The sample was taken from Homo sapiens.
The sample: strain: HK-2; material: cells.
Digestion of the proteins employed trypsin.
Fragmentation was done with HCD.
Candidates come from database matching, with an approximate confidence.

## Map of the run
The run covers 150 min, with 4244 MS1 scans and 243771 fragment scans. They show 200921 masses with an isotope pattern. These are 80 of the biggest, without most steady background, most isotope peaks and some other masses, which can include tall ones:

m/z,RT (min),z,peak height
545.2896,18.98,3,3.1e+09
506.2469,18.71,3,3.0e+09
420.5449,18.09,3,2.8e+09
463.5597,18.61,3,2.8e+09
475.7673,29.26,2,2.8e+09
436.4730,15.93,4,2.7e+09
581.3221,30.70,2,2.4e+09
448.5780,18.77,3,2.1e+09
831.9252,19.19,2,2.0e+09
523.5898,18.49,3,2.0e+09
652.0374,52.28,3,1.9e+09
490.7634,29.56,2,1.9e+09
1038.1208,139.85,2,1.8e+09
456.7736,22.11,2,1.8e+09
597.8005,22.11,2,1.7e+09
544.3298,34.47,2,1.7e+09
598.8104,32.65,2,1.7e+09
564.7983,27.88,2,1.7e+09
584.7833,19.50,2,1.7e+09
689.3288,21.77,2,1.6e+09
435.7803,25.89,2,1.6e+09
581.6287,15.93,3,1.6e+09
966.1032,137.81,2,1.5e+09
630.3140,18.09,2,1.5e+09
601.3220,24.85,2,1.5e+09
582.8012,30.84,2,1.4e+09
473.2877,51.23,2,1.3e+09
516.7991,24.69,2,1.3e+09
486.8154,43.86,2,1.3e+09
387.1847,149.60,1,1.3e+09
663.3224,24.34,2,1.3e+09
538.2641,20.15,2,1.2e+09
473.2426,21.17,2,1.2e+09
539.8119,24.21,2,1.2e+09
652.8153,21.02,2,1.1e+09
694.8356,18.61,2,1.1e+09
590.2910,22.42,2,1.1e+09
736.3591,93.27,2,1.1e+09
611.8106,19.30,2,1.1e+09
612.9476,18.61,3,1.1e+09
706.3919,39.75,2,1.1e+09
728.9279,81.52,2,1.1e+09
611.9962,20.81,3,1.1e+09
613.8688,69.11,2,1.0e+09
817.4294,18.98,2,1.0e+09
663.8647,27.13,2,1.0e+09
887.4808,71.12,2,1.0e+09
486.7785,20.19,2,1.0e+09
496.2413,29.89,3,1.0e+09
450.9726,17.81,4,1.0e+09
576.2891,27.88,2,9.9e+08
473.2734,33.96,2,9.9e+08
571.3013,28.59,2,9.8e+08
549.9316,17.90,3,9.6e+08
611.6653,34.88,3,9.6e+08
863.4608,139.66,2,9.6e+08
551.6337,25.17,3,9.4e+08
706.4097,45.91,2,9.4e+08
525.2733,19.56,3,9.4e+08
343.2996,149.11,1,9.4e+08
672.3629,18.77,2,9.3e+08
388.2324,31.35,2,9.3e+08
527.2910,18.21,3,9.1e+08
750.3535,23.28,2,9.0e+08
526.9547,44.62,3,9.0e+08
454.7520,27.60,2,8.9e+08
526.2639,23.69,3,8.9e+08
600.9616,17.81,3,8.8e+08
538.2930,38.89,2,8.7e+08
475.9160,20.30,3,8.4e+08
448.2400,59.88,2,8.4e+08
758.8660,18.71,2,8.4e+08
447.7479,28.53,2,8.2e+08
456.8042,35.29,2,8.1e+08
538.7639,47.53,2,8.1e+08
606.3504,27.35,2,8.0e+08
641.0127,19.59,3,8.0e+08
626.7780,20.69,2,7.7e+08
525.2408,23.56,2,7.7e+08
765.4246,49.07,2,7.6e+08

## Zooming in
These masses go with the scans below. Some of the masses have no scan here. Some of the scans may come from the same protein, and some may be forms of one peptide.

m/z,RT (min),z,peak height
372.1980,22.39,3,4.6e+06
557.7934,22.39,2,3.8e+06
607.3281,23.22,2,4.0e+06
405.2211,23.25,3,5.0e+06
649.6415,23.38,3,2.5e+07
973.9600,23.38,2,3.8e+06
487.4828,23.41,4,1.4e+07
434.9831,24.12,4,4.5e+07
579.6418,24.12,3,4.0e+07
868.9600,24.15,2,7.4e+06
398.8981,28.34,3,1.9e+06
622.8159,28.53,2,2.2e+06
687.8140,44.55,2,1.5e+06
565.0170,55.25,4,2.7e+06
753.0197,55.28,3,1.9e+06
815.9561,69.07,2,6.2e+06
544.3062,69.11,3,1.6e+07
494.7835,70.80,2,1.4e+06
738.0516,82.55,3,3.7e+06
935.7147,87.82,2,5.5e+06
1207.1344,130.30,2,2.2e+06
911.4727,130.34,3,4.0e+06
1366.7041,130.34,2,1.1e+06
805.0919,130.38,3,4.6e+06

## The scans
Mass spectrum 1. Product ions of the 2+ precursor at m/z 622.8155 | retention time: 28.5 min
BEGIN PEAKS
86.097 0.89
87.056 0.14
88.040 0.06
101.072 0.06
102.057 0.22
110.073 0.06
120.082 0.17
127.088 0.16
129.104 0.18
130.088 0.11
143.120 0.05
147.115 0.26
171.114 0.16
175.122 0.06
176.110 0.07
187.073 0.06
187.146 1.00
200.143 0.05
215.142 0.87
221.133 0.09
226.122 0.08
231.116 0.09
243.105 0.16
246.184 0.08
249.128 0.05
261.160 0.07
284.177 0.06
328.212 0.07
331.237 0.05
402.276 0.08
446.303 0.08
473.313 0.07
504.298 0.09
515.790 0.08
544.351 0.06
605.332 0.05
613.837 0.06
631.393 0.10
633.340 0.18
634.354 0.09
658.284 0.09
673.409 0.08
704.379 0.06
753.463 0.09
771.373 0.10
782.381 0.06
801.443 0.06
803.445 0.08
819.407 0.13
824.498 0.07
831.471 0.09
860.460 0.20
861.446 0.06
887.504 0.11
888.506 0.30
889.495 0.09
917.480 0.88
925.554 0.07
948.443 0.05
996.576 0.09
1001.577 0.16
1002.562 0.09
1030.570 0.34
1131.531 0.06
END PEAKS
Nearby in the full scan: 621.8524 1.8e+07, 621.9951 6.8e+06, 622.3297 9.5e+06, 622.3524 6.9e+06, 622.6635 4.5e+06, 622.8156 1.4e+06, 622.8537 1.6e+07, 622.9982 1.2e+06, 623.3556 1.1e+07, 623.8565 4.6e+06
Annotated peaks:
147.115: y1 +K
782.381: y6
1131.531: y9 +GEY
171.114: b2 +LG
129.104: y1-H2O
130.088: y1-NH3
143.120: a2
86.097: imm. L/I
102.057: imm. E
Best match: LGEYEEYITK [55%]
From: Ornithine aminotransferase, mitochondrial (OAT, P04181), if the peptide is right

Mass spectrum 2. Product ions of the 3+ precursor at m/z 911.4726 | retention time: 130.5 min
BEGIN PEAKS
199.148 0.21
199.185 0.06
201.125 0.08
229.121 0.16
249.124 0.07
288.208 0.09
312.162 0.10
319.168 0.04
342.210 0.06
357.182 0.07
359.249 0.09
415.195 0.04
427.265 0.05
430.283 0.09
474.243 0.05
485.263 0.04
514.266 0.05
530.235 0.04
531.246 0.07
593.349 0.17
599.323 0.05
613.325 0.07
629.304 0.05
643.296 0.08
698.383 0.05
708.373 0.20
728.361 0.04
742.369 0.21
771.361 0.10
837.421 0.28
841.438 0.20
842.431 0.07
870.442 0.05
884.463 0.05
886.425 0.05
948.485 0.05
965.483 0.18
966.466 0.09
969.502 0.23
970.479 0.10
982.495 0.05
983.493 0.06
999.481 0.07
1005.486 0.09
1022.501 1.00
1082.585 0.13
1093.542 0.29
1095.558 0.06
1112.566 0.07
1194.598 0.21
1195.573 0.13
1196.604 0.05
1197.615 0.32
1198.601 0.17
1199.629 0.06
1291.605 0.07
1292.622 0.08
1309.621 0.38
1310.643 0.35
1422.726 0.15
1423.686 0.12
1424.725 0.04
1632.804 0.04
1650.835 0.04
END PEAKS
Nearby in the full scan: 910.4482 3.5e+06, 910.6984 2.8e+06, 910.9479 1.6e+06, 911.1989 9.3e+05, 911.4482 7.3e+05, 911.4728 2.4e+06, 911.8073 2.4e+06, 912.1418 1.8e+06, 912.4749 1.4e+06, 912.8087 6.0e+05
Annotated peaks:
288.208: y2 +IR
359.249: y3 +A
430.283: y4 +A
593.349: y5 +Y
708.373: y6 +D
837.421: y7 +E
965.483: y8 +Q
1022.501: y9 +G
1093.542: y10 +A
1194.598: y11 +T
1309.621: y12 +D
1650.835: y15 +DIL
199.148: b2 +VV
427.265: b4 +LD
613.325: b6 +GE
742.369: b7 +E
841.438: b8 +V
969.502: b9 +Q
1082.585: b10 +I
1197.615: b11 +D
474.243: y8-H2O 2+
1005.486: y9-NH3
1291.605: y12-H2O
1632.804: y15-H2O
201.125: LD-CO internal
229.121: LD internal
357.182: EVQ internal
Best match: VVLDGEEVQIDILDTAGQEDYAAIR [99%]
From: Ras-related protein Ral-A (RALA, P11233) (or a close relative)

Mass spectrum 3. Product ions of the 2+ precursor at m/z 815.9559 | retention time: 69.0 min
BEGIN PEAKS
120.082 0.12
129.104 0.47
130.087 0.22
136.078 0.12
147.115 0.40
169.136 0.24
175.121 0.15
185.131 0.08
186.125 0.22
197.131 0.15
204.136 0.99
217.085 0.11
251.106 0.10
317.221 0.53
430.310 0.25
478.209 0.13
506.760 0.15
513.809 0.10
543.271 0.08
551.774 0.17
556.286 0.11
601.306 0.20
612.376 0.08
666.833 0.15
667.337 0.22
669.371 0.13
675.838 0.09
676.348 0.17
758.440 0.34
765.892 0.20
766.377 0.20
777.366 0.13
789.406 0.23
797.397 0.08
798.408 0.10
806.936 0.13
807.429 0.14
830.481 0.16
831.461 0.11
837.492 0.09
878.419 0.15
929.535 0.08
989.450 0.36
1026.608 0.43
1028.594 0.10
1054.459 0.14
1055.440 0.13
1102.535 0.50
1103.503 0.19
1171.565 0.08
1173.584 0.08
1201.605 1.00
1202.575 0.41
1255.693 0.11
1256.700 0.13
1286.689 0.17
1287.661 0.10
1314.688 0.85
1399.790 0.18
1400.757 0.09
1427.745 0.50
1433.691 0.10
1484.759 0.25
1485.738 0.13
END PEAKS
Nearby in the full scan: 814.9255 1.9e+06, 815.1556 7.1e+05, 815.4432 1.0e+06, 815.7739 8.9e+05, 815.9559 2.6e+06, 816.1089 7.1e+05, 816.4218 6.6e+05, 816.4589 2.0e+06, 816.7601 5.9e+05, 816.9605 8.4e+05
Annotated peaks:
147.115: y1 +K
204.136: y2 +G
317.221: y3 +L
430.310: y4 +L
612.376: y11 2+
758.440: y13 2+ +YE
777.366: b6
989.450: b8 +PD
1102.535: b9 +I
551.774: b9 2+
1201.605: b10 +V
601.306: b10 2+
1314.688: b11 +L
1427.745: b12 +L
1484.759: b13 +G
129.104: y1-H2O
130.087: y1-NH3
186.125: y2-H2O
251.106: a2
1286.689: a11
806.936: p-H2O 2+
807.429: p-NH3 2+
136.078: imm. Y
Best match: DYENVRPDIVLLGK [99%]
From: Ornithine aminotransferase, mitochondrial (OAT, P04181)

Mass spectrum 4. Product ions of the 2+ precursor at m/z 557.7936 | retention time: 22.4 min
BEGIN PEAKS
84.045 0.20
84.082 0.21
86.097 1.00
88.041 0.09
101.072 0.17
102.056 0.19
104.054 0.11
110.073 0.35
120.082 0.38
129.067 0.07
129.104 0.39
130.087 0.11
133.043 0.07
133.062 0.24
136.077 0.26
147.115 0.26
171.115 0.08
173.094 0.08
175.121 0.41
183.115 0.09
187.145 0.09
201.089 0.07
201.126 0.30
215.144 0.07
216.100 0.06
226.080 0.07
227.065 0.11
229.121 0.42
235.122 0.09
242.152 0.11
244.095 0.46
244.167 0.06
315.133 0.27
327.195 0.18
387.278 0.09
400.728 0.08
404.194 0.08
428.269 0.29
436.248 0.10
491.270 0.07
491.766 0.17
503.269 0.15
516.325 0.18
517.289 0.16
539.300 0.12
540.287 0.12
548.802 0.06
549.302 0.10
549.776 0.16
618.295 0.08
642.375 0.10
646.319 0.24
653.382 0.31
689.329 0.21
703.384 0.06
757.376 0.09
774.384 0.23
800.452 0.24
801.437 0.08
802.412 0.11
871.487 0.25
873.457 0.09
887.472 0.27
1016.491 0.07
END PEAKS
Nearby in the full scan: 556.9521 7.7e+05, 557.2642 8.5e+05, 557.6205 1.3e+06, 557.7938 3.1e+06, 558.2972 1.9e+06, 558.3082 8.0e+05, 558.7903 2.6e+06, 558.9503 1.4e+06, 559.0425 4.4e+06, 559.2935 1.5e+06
Annotated peaks:
175.121: y1 +R
387.278: y3 +LV
516.325: y4 +E
653.382: y5 +H
327.195: y5 2+
800.452: y6 +F
400.728: y6 2+
871.487: y7 +A
436.248: y7 2+
244.095: b2 +DQ
315.133: b3 +A
491.270: y8-H2O 2+
491.766: y8-NH3 2+
227.065: b2-NH3
88.041: a1
216.100: a2
84.045: imm. E-H2O
86.097: imm. L/I
101.072: imm. Q
102.056: imm. E
110.073: imm. H
120.082: imm. F
Best match: DQAFHELVR [98%]
From: Ras-related protein R-Ras2 (RRAS2, P62070)

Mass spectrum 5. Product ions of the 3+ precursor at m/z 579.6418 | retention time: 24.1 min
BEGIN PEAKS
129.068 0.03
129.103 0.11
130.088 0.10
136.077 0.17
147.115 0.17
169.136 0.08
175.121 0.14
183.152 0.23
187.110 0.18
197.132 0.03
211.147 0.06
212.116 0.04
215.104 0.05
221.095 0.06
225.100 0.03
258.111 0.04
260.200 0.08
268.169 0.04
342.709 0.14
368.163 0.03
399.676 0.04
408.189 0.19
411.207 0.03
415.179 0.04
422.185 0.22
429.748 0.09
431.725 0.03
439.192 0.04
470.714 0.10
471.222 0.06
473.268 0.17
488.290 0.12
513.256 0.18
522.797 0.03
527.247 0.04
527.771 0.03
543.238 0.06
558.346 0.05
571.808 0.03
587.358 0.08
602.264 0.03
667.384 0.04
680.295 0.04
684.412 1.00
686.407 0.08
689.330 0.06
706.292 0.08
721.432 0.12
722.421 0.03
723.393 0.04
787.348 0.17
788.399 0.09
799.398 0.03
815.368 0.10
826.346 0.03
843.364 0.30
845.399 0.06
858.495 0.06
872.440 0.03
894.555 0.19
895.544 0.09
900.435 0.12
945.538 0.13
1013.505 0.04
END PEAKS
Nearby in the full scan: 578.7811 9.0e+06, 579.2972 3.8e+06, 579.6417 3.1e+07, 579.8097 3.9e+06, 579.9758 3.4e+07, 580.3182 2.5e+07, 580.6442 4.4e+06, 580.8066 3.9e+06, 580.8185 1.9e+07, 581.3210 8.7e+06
Annotated peaks:
175.121: y1 +R
488.290: y4 +ALE
587.358: y5 +V
684.412: y6 +P
342.709: y6 2+
894.555: y8 +PL
723.393: y12 2+
221.095: b2 +YG
543.238: b5 +AHN
843.364: b7 +YH
422.185: b7 2+
470.714: b8 2+ +P
667.384: y6-NH3
815.368: a7
129.068: GA internal
169.136: PV-CO internal
183.152: PL-CO internal
197.132: PV internal
211.147: PL internal
268.169: PVA internal
415.179: HNY internal
136.077: imm. Y
Best match: YGAHNYHPLPVALER [99%]
From: Ornithine aminotransferase, mitochondrial (OAT, P04181)

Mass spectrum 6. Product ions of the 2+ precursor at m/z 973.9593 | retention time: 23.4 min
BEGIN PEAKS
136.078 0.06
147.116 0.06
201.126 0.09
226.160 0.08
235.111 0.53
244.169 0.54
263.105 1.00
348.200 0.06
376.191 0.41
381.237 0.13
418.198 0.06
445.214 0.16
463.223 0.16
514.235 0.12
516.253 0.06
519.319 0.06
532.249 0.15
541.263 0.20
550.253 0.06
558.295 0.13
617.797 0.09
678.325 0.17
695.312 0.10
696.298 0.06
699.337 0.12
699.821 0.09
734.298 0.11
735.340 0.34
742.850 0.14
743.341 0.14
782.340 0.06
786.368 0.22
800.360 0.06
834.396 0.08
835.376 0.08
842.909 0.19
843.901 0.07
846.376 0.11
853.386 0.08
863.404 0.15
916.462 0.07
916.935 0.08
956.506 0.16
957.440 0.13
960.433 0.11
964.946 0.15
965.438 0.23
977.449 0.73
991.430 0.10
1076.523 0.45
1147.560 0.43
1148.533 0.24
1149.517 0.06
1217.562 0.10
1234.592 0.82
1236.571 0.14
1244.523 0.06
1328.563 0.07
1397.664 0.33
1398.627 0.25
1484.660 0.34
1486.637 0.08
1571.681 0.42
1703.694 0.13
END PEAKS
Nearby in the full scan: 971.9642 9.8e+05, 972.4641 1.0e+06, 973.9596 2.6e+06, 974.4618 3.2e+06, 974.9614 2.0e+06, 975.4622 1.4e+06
Annotated peaks:
147.116: y1 +K
244.169: y2 +P
381.237: y3 +H
541.263: y4 +C[Carbamidomethyl]
678.325: y5 +H
735.340: y6 +G
863.404: y7 +Q
977.449: y8 +N
1076.523: y9 +V
1147.560: y10 +A
1234.592: y11 +S
617.797: y11 2+
1397.664: y12 +Y
699.337: y12 2+
742.850: y13 2+ +S
786.368: y14 2+ +S
842.909: y15 2+ +L
263.105: b2 +DF
376.191: b3 +L
463.223: b4 +S
550.253: b5 +S
800.360: b7 +YS
226.160: y2-H2O
846.376: y7-NH3
960.433: y8-NH3
1217.562: y11-NH3
834.396: y15-NH3 2+
445.214: b4-H2O
532.249: b5-H2O
695.312: b6-H2O
782.340: b7-H2O
853.386: b8-H2O
235.111: a2
348.200: a3
964.946: p-H2O 2+
965.438: p-NH3 2+
201.126: LS internal
136.078: imm. Y
Best match: DFLSSYSAVNQGHC[Carbamidomethyl]HPK [99%]
From: Ornithine aminotransferase, mitochondrial (OAT, P04181)

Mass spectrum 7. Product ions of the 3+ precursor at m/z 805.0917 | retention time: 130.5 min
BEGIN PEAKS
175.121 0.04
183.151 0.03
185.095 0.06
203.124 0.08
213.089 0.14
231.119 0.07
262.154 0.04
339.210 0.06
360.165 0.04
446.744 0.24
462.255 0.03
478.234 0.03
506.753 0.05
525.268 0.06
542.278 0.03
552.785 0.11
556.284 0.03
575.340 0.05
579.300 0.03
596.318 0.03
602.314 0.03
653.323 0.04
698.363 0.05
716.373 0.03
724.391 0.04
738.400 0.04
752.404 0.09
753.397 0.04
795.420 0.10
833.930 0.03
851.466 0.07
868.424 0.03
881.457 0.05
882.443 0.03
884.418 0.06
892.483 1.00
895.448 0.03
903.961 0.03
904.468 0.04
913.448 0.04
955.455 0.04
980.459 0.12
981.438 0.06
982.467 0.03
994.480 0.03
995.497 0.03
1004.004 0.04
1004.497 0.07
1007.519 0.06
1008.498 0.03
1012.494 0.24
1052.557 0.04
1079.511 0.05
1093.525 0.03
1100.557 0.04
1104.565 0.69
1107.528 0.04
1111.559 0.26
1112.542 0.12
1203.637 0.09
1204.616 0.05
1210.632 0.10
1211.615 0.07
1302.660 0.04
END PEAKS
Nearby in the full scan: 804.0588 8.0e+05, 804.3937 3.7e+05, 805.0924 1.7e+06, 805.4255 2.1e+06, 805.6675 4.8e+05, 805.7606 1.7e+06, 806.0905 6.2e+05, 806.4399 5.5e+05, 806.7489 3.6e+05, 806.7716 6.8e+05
Annotated peaks:
175.121: y1 +R
462.255: y4 +MGV
575.340: y5 +L
738.400: y6 +Y
795.420: y7 +G
892.483: y8 +P
446.744: y8 2+
1007.519: y9 +D
1104.565: y10 +P
552.785: y10 2+
1203.637: y11 +V
602.314: y11 2+
231.119: b2 +MV
360.165: b3 +E
698.363: b6 +PIQ
884.418: b8 +GE
955.455: b9 +A
1012.494: b10 +G
1111.559: b11 +V
1210.632: b12 +V
994.480: b10-H2O
203.124: a2
185.095: PD-CO internal
213.089: PD internal
339.210: PIQ internal
Best match: MVEPIQGEAGVVVPDPGYLMGVR [99%]
From: Ornithine aminotransferase, mitochondrial (OAT, P04181)

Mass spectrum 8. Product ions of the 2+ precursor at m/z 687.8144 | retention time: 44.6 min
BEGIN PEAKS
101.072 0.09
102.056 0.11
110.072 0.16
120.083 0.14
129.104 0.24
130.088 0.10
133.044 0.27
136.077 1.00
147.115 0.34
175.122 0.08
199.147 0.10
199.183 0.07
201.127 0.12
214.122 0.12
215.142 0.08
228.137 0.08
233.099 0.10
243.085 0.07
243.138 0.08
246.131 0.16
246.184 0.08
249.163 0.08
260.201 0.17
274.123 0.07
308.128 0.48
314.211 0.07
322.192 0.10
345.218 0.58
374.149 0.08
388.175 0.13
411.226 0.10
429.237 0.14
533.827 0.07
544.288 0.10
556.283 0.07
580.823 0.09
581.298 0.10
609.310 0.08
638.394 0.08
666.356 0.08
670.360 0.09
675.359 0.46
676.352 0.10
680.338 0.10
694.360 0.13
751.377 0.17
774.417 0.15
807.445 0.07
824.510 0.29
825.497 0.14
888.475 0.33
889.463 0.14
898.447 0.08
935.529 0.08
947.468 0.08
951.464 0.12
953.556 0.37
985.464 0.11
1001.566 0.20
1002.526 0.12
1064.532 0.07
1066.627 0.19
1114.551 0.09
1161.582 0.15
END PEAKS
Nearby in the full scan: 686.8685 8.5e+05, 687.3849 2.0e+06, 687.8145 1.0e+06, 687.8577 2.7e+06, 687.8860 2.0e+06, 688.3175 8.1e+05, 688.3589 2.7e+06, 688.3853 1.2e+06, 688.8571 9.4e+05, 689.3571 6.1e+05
Annotated peaks:
175.122: y1 +R
322.192: y2 +F
609.310: y5 +TAD
680.338: y6 +A
751.377: y7 +A
898.447: y8 +F
985.464: y9 +S
243.085: b2-H2O
102.056: a1
233.099: a2
120.083: imm. F
Best match: EMESFAATADFR [90%]
From: Ras-related protein Ral-A (RALA, P11233)

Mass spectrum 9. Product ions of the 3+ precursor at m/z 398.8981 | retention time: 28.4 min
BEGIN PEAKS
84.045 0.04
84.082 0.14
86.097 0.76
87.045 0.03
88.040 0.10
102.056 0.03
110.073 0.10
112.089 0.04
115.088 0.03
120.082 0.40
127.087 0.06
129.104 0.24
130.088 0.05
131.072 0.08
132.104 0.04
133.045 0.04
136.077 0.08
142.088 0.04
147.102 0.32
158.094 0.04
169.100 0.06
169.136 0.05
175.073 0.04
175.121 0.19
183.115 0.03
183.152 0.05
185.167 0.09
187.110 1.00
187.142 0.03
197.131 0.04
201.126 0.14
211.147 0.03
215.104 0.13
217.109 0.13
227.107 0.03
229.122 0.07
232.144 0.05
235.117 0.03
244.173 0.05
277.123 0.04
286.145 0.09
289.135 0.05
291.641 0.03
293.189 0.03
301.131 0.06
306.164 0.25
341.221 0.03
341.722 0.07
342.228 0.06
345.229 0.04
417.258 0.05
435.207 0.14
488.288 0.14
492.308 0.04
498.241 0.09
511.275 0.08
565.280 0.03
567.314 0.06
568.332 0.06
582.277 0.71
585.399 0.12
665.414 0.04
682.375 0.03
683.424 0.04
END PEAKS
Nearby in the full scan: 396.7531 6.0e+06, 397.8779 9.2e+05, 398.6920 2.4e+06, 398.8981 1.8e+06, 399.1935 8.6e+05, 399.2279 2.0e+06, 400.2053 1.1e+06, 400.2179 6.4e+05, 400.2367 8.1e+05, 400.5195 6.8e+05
Annotated peaks: no assignments
Best match: none found

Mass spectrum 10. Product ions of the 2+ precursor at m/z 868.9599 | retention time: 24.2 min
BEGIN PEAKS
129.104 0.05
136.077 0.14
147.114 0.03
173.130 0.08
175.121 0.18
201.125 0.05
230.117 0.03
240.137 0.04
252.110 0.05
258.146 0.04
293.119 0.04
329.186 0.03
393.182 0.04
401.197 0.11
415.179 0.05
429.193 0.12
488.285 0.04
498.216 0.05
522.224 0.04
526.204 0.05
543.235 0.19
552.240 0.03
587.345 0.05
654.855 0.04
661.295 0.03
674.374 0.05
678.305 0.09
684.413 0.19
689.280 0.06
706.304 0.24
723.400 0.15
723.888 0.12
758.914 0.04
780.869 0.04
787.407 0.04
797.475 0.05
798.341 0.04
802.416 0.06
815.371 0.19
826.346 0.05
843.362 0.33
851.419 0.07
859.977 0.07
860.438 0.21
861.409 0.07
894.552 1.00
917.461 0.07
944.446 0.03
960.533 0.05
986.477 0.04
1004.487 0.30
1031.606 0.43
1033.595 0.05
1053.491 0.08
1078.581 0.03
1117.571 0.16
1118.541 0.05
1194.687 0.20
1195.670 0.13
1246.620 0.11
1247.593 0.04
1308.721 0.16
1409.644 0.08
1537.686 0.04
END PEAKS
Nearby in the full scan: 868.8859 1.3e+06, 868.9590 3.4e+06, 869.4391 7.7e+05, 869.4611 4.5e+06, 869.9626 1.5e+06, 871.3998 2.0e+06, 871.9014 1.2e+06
The same neutral mass as scan 5, in a different charge state and at about the same time. Recurring here: scan 5's b5, b7, y1, y4, y5, y6, y8 and y12 2+.
Annotated peaks:
175.121: y1 +R
488.285: y4 +ALE
587.345: y5 +V
684.413: y6 +P
894.552: y8 +PL
1031.606: y9 +H
1194.687: y10 +Y
1308.721: y11 +N
654.855: y11 2+
723.400: y12 2+ +H
758.914: y13 2+ +A
787.407: y14 2+ +G
429.193: b4
543.235: b5 +N
706.304: b6 +Y
843.362: b7 +H
1053.491: b9 +PL
526.204: b5-NH3
689.280: b6-NH3
826.346: b7-NH3
401.197: a4
678.305: a6
815.371: a7
860.438: p-NH3 2+
252.110: HN internal
415.179: HNY internal
552.240: HNYH internal
136.077: imm. Y
Best match: YGAHNYHPLPVALER [99%]
From: Ornithine aminotransferase, mitochondrial (OAT, P04181)

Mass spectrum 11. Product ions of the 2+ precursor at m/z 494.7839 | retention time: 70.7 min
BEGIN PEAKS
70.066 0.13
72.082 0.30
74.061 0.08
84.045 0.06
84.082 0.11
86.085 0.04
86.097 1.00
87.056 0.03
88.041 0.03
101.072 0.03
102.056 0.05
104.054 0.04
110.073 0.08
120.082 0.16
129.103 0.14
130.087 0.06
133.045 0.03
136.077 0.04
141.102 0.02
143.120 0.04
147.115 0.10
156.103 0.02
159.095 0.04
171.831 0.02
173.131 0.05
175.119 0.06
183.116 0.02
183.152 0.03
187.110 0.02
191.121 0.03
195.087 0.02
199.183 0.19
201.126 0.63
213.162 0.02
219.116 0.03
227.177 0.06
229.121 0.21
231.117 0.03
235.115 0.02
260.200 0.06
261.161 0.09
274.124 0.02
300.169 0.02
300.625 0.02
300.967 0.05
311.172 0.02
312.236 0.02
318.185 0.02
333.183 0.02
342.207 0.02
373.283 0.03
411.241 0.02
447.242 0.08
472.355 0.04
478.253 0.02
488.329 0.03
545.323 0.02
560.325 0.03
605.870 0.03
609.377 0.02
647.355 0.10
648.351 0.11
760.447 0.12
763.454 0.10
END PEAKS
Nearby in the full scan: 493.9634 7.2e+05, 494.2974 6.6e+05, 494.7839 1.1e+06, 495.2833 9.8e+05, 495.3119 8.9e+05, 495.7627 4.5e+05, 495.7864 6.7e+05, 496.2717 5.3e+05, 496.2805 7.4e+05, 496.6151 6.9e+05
Annotated peaks:
147.115: y1 +K
261.161: y2 +N
447.242: y3 +W
560.325: y4 +I
647.355: y5 +S
760.447: y6 +I
229.121: b2 +DI
342.207: b3 +I
129.103: y1-H2O
130.087: y1-NH3
88.041: a1
201.126: a2
199.183: II-CO internal
227.177: II internal
84.082: imm. K-NH3
86.097: imm. L/I
87.056: imm. N
159.095: imm. W
Best match: DIISIWNK [90%]; or LLDTVWNK [10%]
More than one peptide fits the precursor and some of the fragments.
From: Eukaryotic translation initiation factor 4E type 2 (EIF4E2, O60573)

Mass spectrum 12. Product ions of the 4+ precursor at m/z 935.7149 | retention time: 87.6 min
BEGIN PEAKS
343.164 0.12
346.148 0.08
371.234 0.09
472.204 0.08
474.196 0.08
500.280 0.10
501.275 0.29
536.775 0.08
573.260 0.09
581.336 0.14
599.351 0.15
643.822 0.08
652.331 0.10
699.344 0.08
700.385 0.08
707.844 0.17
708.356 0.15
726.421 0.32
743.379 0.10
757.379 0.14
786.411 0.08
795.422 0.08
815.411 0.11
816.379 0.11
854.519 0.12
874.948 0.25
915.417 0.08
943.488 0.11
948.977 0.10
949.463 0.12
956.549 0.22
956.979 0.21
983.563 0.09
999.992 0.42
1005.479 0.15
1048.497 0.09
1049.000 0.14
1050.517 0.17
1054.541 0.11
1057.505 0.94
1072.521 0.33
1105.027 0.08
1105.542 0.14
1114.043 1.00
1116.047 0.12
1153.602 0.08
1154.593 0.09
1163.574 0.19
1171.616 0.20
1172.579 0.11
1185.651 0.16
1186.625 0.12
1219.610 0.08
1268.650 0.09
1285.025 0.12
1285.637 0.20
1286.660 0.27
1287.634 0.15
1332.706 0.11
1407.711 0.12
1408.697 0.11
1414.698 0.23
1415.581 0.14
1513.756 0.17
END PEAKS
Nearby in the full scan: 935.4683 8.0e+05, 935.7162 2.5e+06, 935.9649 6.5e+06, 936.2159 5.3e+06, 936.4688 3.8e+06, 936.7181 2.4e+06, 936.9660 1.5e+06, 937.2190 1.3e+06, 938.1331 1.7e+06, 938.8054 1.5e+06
Annotated peaks: no assignments
Best match: no peptide assigned

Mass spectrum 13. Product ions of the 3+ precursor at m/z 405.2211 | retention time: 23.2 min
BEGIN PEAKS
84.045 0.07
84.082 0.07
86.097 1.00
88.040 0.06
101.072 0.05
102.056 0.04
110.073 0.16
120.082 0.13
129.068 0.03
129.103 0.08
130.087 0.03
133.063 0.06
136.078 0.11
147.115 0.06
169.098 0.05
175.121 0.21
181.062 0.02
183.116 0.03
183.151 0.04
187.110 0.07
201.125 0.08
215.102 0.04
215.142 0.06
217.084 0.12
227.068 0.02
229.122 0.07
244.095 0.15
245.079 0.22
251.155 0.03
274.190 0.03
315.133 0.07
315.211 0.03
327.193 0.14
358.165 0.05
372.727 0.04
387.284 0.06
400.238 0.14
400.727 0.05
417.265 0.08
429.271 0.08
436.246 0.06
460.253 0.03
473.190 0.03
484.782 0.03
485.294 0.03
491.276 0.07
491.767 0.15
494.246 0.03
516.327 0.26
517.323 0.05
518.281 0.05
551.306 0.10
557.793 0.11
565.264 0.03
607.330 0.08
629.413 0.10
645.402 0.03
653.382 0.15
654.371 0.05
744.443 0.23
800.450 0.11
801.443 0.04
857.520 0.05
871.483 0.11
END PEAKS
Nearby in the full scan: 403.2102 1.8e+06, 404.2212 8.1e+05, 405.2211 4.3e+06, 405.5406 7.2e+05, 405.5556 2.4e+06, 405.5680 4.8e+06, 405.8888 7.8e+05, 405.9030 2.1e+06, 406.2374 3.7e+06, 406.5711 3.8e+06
Against scan 4, this peptide measures about 99.07 Da heavier. Shared peaks include that scan's y1, y4, y5, y5 2+, y6, y6 2+, y7 and y7 2+.
Annotated peaks:
175.121: y1 +R
274.190: y2 +V
516.327: y4 +EL
653.382: y5 +H
327.193: y5 2+
800.450: y6 +F
400.727: y6 2+
871.483: y7 +A
436.246: y7 2+
557.793: y9 2+ +DQ
215.102: b2 +VD
491.276: y8-H2O 2+
491.767: y8-NH3 2+
187.110: a2
244.095: DQ internal
315.133: DQA internal
84.045: imm. E-H2O
86.097: imm. L/I
88.040: imm. D
101.072: imm. Q
102.056: imm. E
110.073: imm. H
120.082: imm. F
Best match: VDQAFHELVR [99%]
From: Ras-related protein R-Ras2 (RRAS2, P62070)

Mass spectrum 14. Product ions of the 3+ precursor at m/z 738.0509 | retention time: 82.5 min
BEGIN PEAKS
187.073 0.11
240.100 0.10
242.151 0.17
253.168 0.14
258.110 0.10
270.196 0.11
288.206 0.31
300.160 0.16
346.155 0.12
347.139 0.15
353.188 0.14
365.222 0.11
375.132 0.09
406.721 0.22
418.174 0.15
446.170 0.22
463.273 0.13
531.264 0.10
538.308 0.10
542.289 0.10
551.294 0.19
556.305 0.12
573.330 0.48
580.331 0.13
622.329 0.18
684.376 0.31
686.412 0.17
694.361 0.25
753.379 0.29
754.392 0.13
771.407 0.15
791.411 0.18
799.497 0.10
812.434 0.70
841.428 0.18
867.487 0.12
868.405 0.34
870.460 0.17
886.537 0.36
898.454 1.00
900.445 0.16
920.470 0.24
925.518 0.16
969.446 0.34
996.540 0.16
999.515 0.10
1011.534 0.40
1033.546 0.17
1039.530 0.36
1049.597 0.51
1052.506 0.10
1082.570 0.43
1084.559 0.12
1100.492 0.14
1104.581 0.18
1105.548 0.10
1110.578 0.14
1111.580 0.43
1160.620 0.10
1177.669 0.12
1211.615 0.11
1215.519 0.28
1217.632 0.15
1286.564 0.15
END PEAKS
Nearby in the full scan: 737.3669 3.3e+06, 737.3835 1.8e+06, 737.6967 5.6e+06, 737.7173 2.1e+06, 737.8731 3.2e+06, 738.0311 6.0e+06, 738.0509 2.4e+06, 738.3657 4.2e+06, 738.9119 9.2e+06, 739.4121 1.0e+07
Annotated peaks:
288.206: y2 +LR
258.110: b2 +QE
898.454: b15 2+
240.100: b2-H2O
1211.615: b10-NH3
Best match: QEMDLLLQEKMAHVEELR [40%]; or QELMQVHGEKRTAEAELSR [10%]
More than one peptide fits the precursor and some of the fragments.
From: Zinc finger C4H2 domain-containing protein (ZC4H2, Q9NQZ6), if the peptide is right

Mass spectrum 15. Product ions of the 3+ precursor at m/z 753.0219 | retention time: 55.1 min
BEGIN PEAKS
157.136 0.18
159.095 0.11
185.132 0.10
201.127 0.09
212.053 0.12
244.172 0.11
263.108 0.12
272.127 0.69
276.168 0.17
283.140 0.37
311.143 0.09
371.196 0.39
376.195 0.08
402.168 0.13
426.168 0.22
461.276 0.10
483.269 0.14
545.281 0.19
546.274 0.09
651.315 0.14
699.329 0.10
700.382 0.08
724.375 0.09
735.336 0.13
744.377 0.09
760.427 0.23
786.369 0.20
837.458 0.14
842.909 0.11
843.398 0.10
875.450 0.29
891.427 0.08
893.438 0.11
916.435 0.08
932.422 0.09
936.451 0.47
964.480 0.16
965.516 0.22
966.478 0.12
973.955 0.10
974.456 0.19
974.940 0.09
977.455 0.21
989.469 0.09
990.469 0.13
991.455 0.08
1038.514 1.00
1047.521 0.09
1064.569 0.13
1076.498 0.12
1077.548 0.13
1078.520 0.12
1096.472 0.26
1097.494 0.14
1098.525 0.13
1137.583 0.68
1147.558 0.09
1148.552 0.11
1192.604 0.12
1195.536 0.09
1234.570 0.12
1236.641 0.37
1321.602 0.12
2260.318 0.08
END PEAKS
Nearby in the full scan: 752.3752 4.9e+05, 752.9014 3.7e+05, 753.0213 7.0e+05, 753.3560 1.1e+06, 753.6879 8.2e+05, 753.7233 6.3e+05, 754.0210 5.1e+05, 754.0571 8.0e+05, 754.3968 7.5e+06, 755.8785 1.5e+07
Compared with scan 6, the neutral mass is about 310.14 Da heavier. Shared peaks include that scan's y2, y6, y8, y10, y11, y12 2+, y14 2+ and y15 2+.
Annotated peaks:
244.172: y2 +PK
735.336: y6
977.455: y8 +NQ
1076.498: y9 +V
1147.558: y10 +A
1234.570: y11 +S
699.329: y12 2+ +Y
786.369: y14 2+ +SS
842.909: y15 2+ +L
916.435: y16 2+ +F
973.955: y17 2+ +D
311.143: b2 +YF
426.168: b3 +D
283.140: a2
974.456: y17 2+ iso1
1148.552: y10 iso1
Best match: YFDFLSSYSAVNQGHC[Carbamidomethyl]HPK [99%]
From: Ornithine aminotransferase, mitochondrial (OAT, P04181)

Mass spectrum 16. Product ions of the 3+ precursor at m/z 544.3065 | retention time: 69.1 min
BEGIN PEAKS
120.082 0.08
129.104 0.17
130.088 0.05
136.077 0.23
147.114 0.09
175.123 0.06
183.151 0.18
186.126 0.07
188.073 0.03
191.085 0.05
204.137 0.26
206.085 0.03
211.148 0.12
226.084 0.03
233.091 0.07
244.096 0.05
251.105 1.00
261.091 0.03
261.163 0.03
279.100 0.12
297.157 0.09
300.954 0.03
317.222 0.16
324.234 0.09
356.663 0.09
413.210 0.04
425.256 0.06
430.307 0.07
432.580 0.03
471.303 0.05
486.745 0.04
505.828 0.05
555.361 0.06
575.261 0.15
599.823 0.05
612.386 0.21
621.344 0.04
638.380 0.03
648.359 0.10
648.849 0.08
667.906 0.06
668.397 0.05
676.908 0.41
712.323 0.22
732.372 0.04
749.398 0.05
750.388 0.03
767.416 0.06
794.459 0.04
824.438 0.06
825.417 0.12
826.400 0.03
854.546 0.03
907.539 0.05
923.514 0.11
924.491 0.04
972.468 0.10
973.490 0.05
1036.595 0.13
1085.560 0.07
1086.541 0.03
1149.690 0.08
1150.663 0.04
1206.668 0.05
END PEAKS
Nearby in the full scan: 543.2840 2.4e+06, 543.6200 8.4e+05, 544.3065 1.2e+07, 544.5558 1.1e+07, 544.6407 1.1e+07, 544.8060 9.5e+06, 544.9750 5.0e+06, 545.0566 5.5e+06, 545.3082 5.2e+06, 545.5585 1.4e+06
The same neutral mass as scan 3, in a different charge state and at about the same time. Recurring here: scan 3's y1, y2, y3, y4 and y11 2+.
Annotated peaks:
147.114: y1 +K
204.137: y2 +G
317.222: y3 +L
430.307: y4 +L
854.546: y8
505.828: y9 2+ +R
555.361: y10 2+ +V
612.386: y11 2+ +N
676.908: y12 2+ +E
279.100: b2 +DY
129.104: y1-H2O
130.088: y1-NH3
186.126: y2-H2O
667.906: y12-H2O 2+
668.397: y12-NH3 2+
261.091: b2-H2O
251.105: a2
226.084: EN-H2O internal
244.096: EN internal
136.077: imm. Y
Best match: DYENVRPDIVLLGK [99%]
From: Ornithine aminotransferase, mitochondrial (OAT, P04181)

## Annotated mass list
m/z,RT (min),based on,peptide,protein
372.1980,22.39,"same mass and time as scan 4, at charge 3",DQAFHELVR,RRAS2
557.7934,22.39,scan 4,DQAFHELVR,RRAS2
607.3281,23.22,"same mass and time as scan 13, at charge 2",VDQAFHELVR,RRAS2
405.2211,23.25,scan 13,VDQAFHELVR,RRAS2
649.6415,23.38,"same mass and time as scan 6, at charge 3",DFLSSYSAVNQGHC[Carbamidomethyl]HPK,OAT
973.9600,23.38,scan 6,DFLSSYSAVNQGHC[Carbamidomethyl]HPK,OAT
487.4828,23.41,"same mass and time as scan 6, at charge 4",DFLSSYSAVNQGHC[Carbamidomethyl]HPK,OAT
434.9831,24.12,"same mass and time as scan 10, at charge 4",YGAHNYHPLPVALER,OAT
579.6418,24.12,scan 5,YGAHNYHPLPVALER,OAT
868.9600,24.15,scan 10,YGAHNYHPLPVALER,OAT
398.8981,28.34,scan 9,not assigned,-
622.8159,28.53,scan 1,LGEYEEYITK (uncertain),"OAT, if the peptide is right"
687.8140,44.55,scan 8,EMESFAATADFR,RALA
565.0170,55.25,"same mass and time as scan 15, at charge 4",YFDFLSSYSAVNQGHC[Carbamidomethyl]HPK,OAT
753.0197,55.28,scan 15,YFDFLSSYSAVNQGHC[Carbamidomethyl]HPK,OAT
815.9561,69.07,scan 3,DYENVRPDIVLLGK,OAT
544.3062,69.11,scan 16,DYENVRPDIVLLGK,OAT
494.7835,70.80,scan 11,DIISIWNK,EIF4E2
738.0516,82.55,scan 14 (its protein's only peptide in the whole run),QEMDLLLQEKMAHVEELR (only a guess),"ZC4H2, if the peptide is right (rests on one peptide)"
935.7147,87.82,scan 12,not assigned,-
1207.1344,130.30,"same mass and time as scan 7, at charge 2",MVEPIQGEAGVVVPDPGYLMGVR,OAT
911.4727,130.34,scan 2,VVLDGEEVQIDILDTAGQEDYAAIR,RALA (or a close relative)
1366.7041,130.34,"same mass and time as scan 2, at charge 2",VVLDGEEVQIDILDTAGQEDYAAIR,RALA (or a close relative)
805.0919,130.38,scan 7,MVEPIQGEAGVVVPDPGYLMGVR,OAT

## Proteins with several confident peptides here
- Scans 2 and 8: 2 peptides of Ras-related protein Ral-A (RALA, P11233). These scans cover residues 55-79 and 97-108 of its 206 residues. 1 of the peptides could also come from a close relative.
- Scans 3, 5, 6, 7, 10, 15 and 16: 5 peptides of Ornithine aminotransferase, mitochondrial (OAT, P04181). These scans cover residues 50-64, 78-96, 228-250 and 279-292 of its 439 residues. Scan 1 may belong here too.
- Scans 4 and 13: 2 peptides of Ras-related protein R-Ras2 (RRAS2, P62070). These scans cover residues 164-173 of its 204 residues.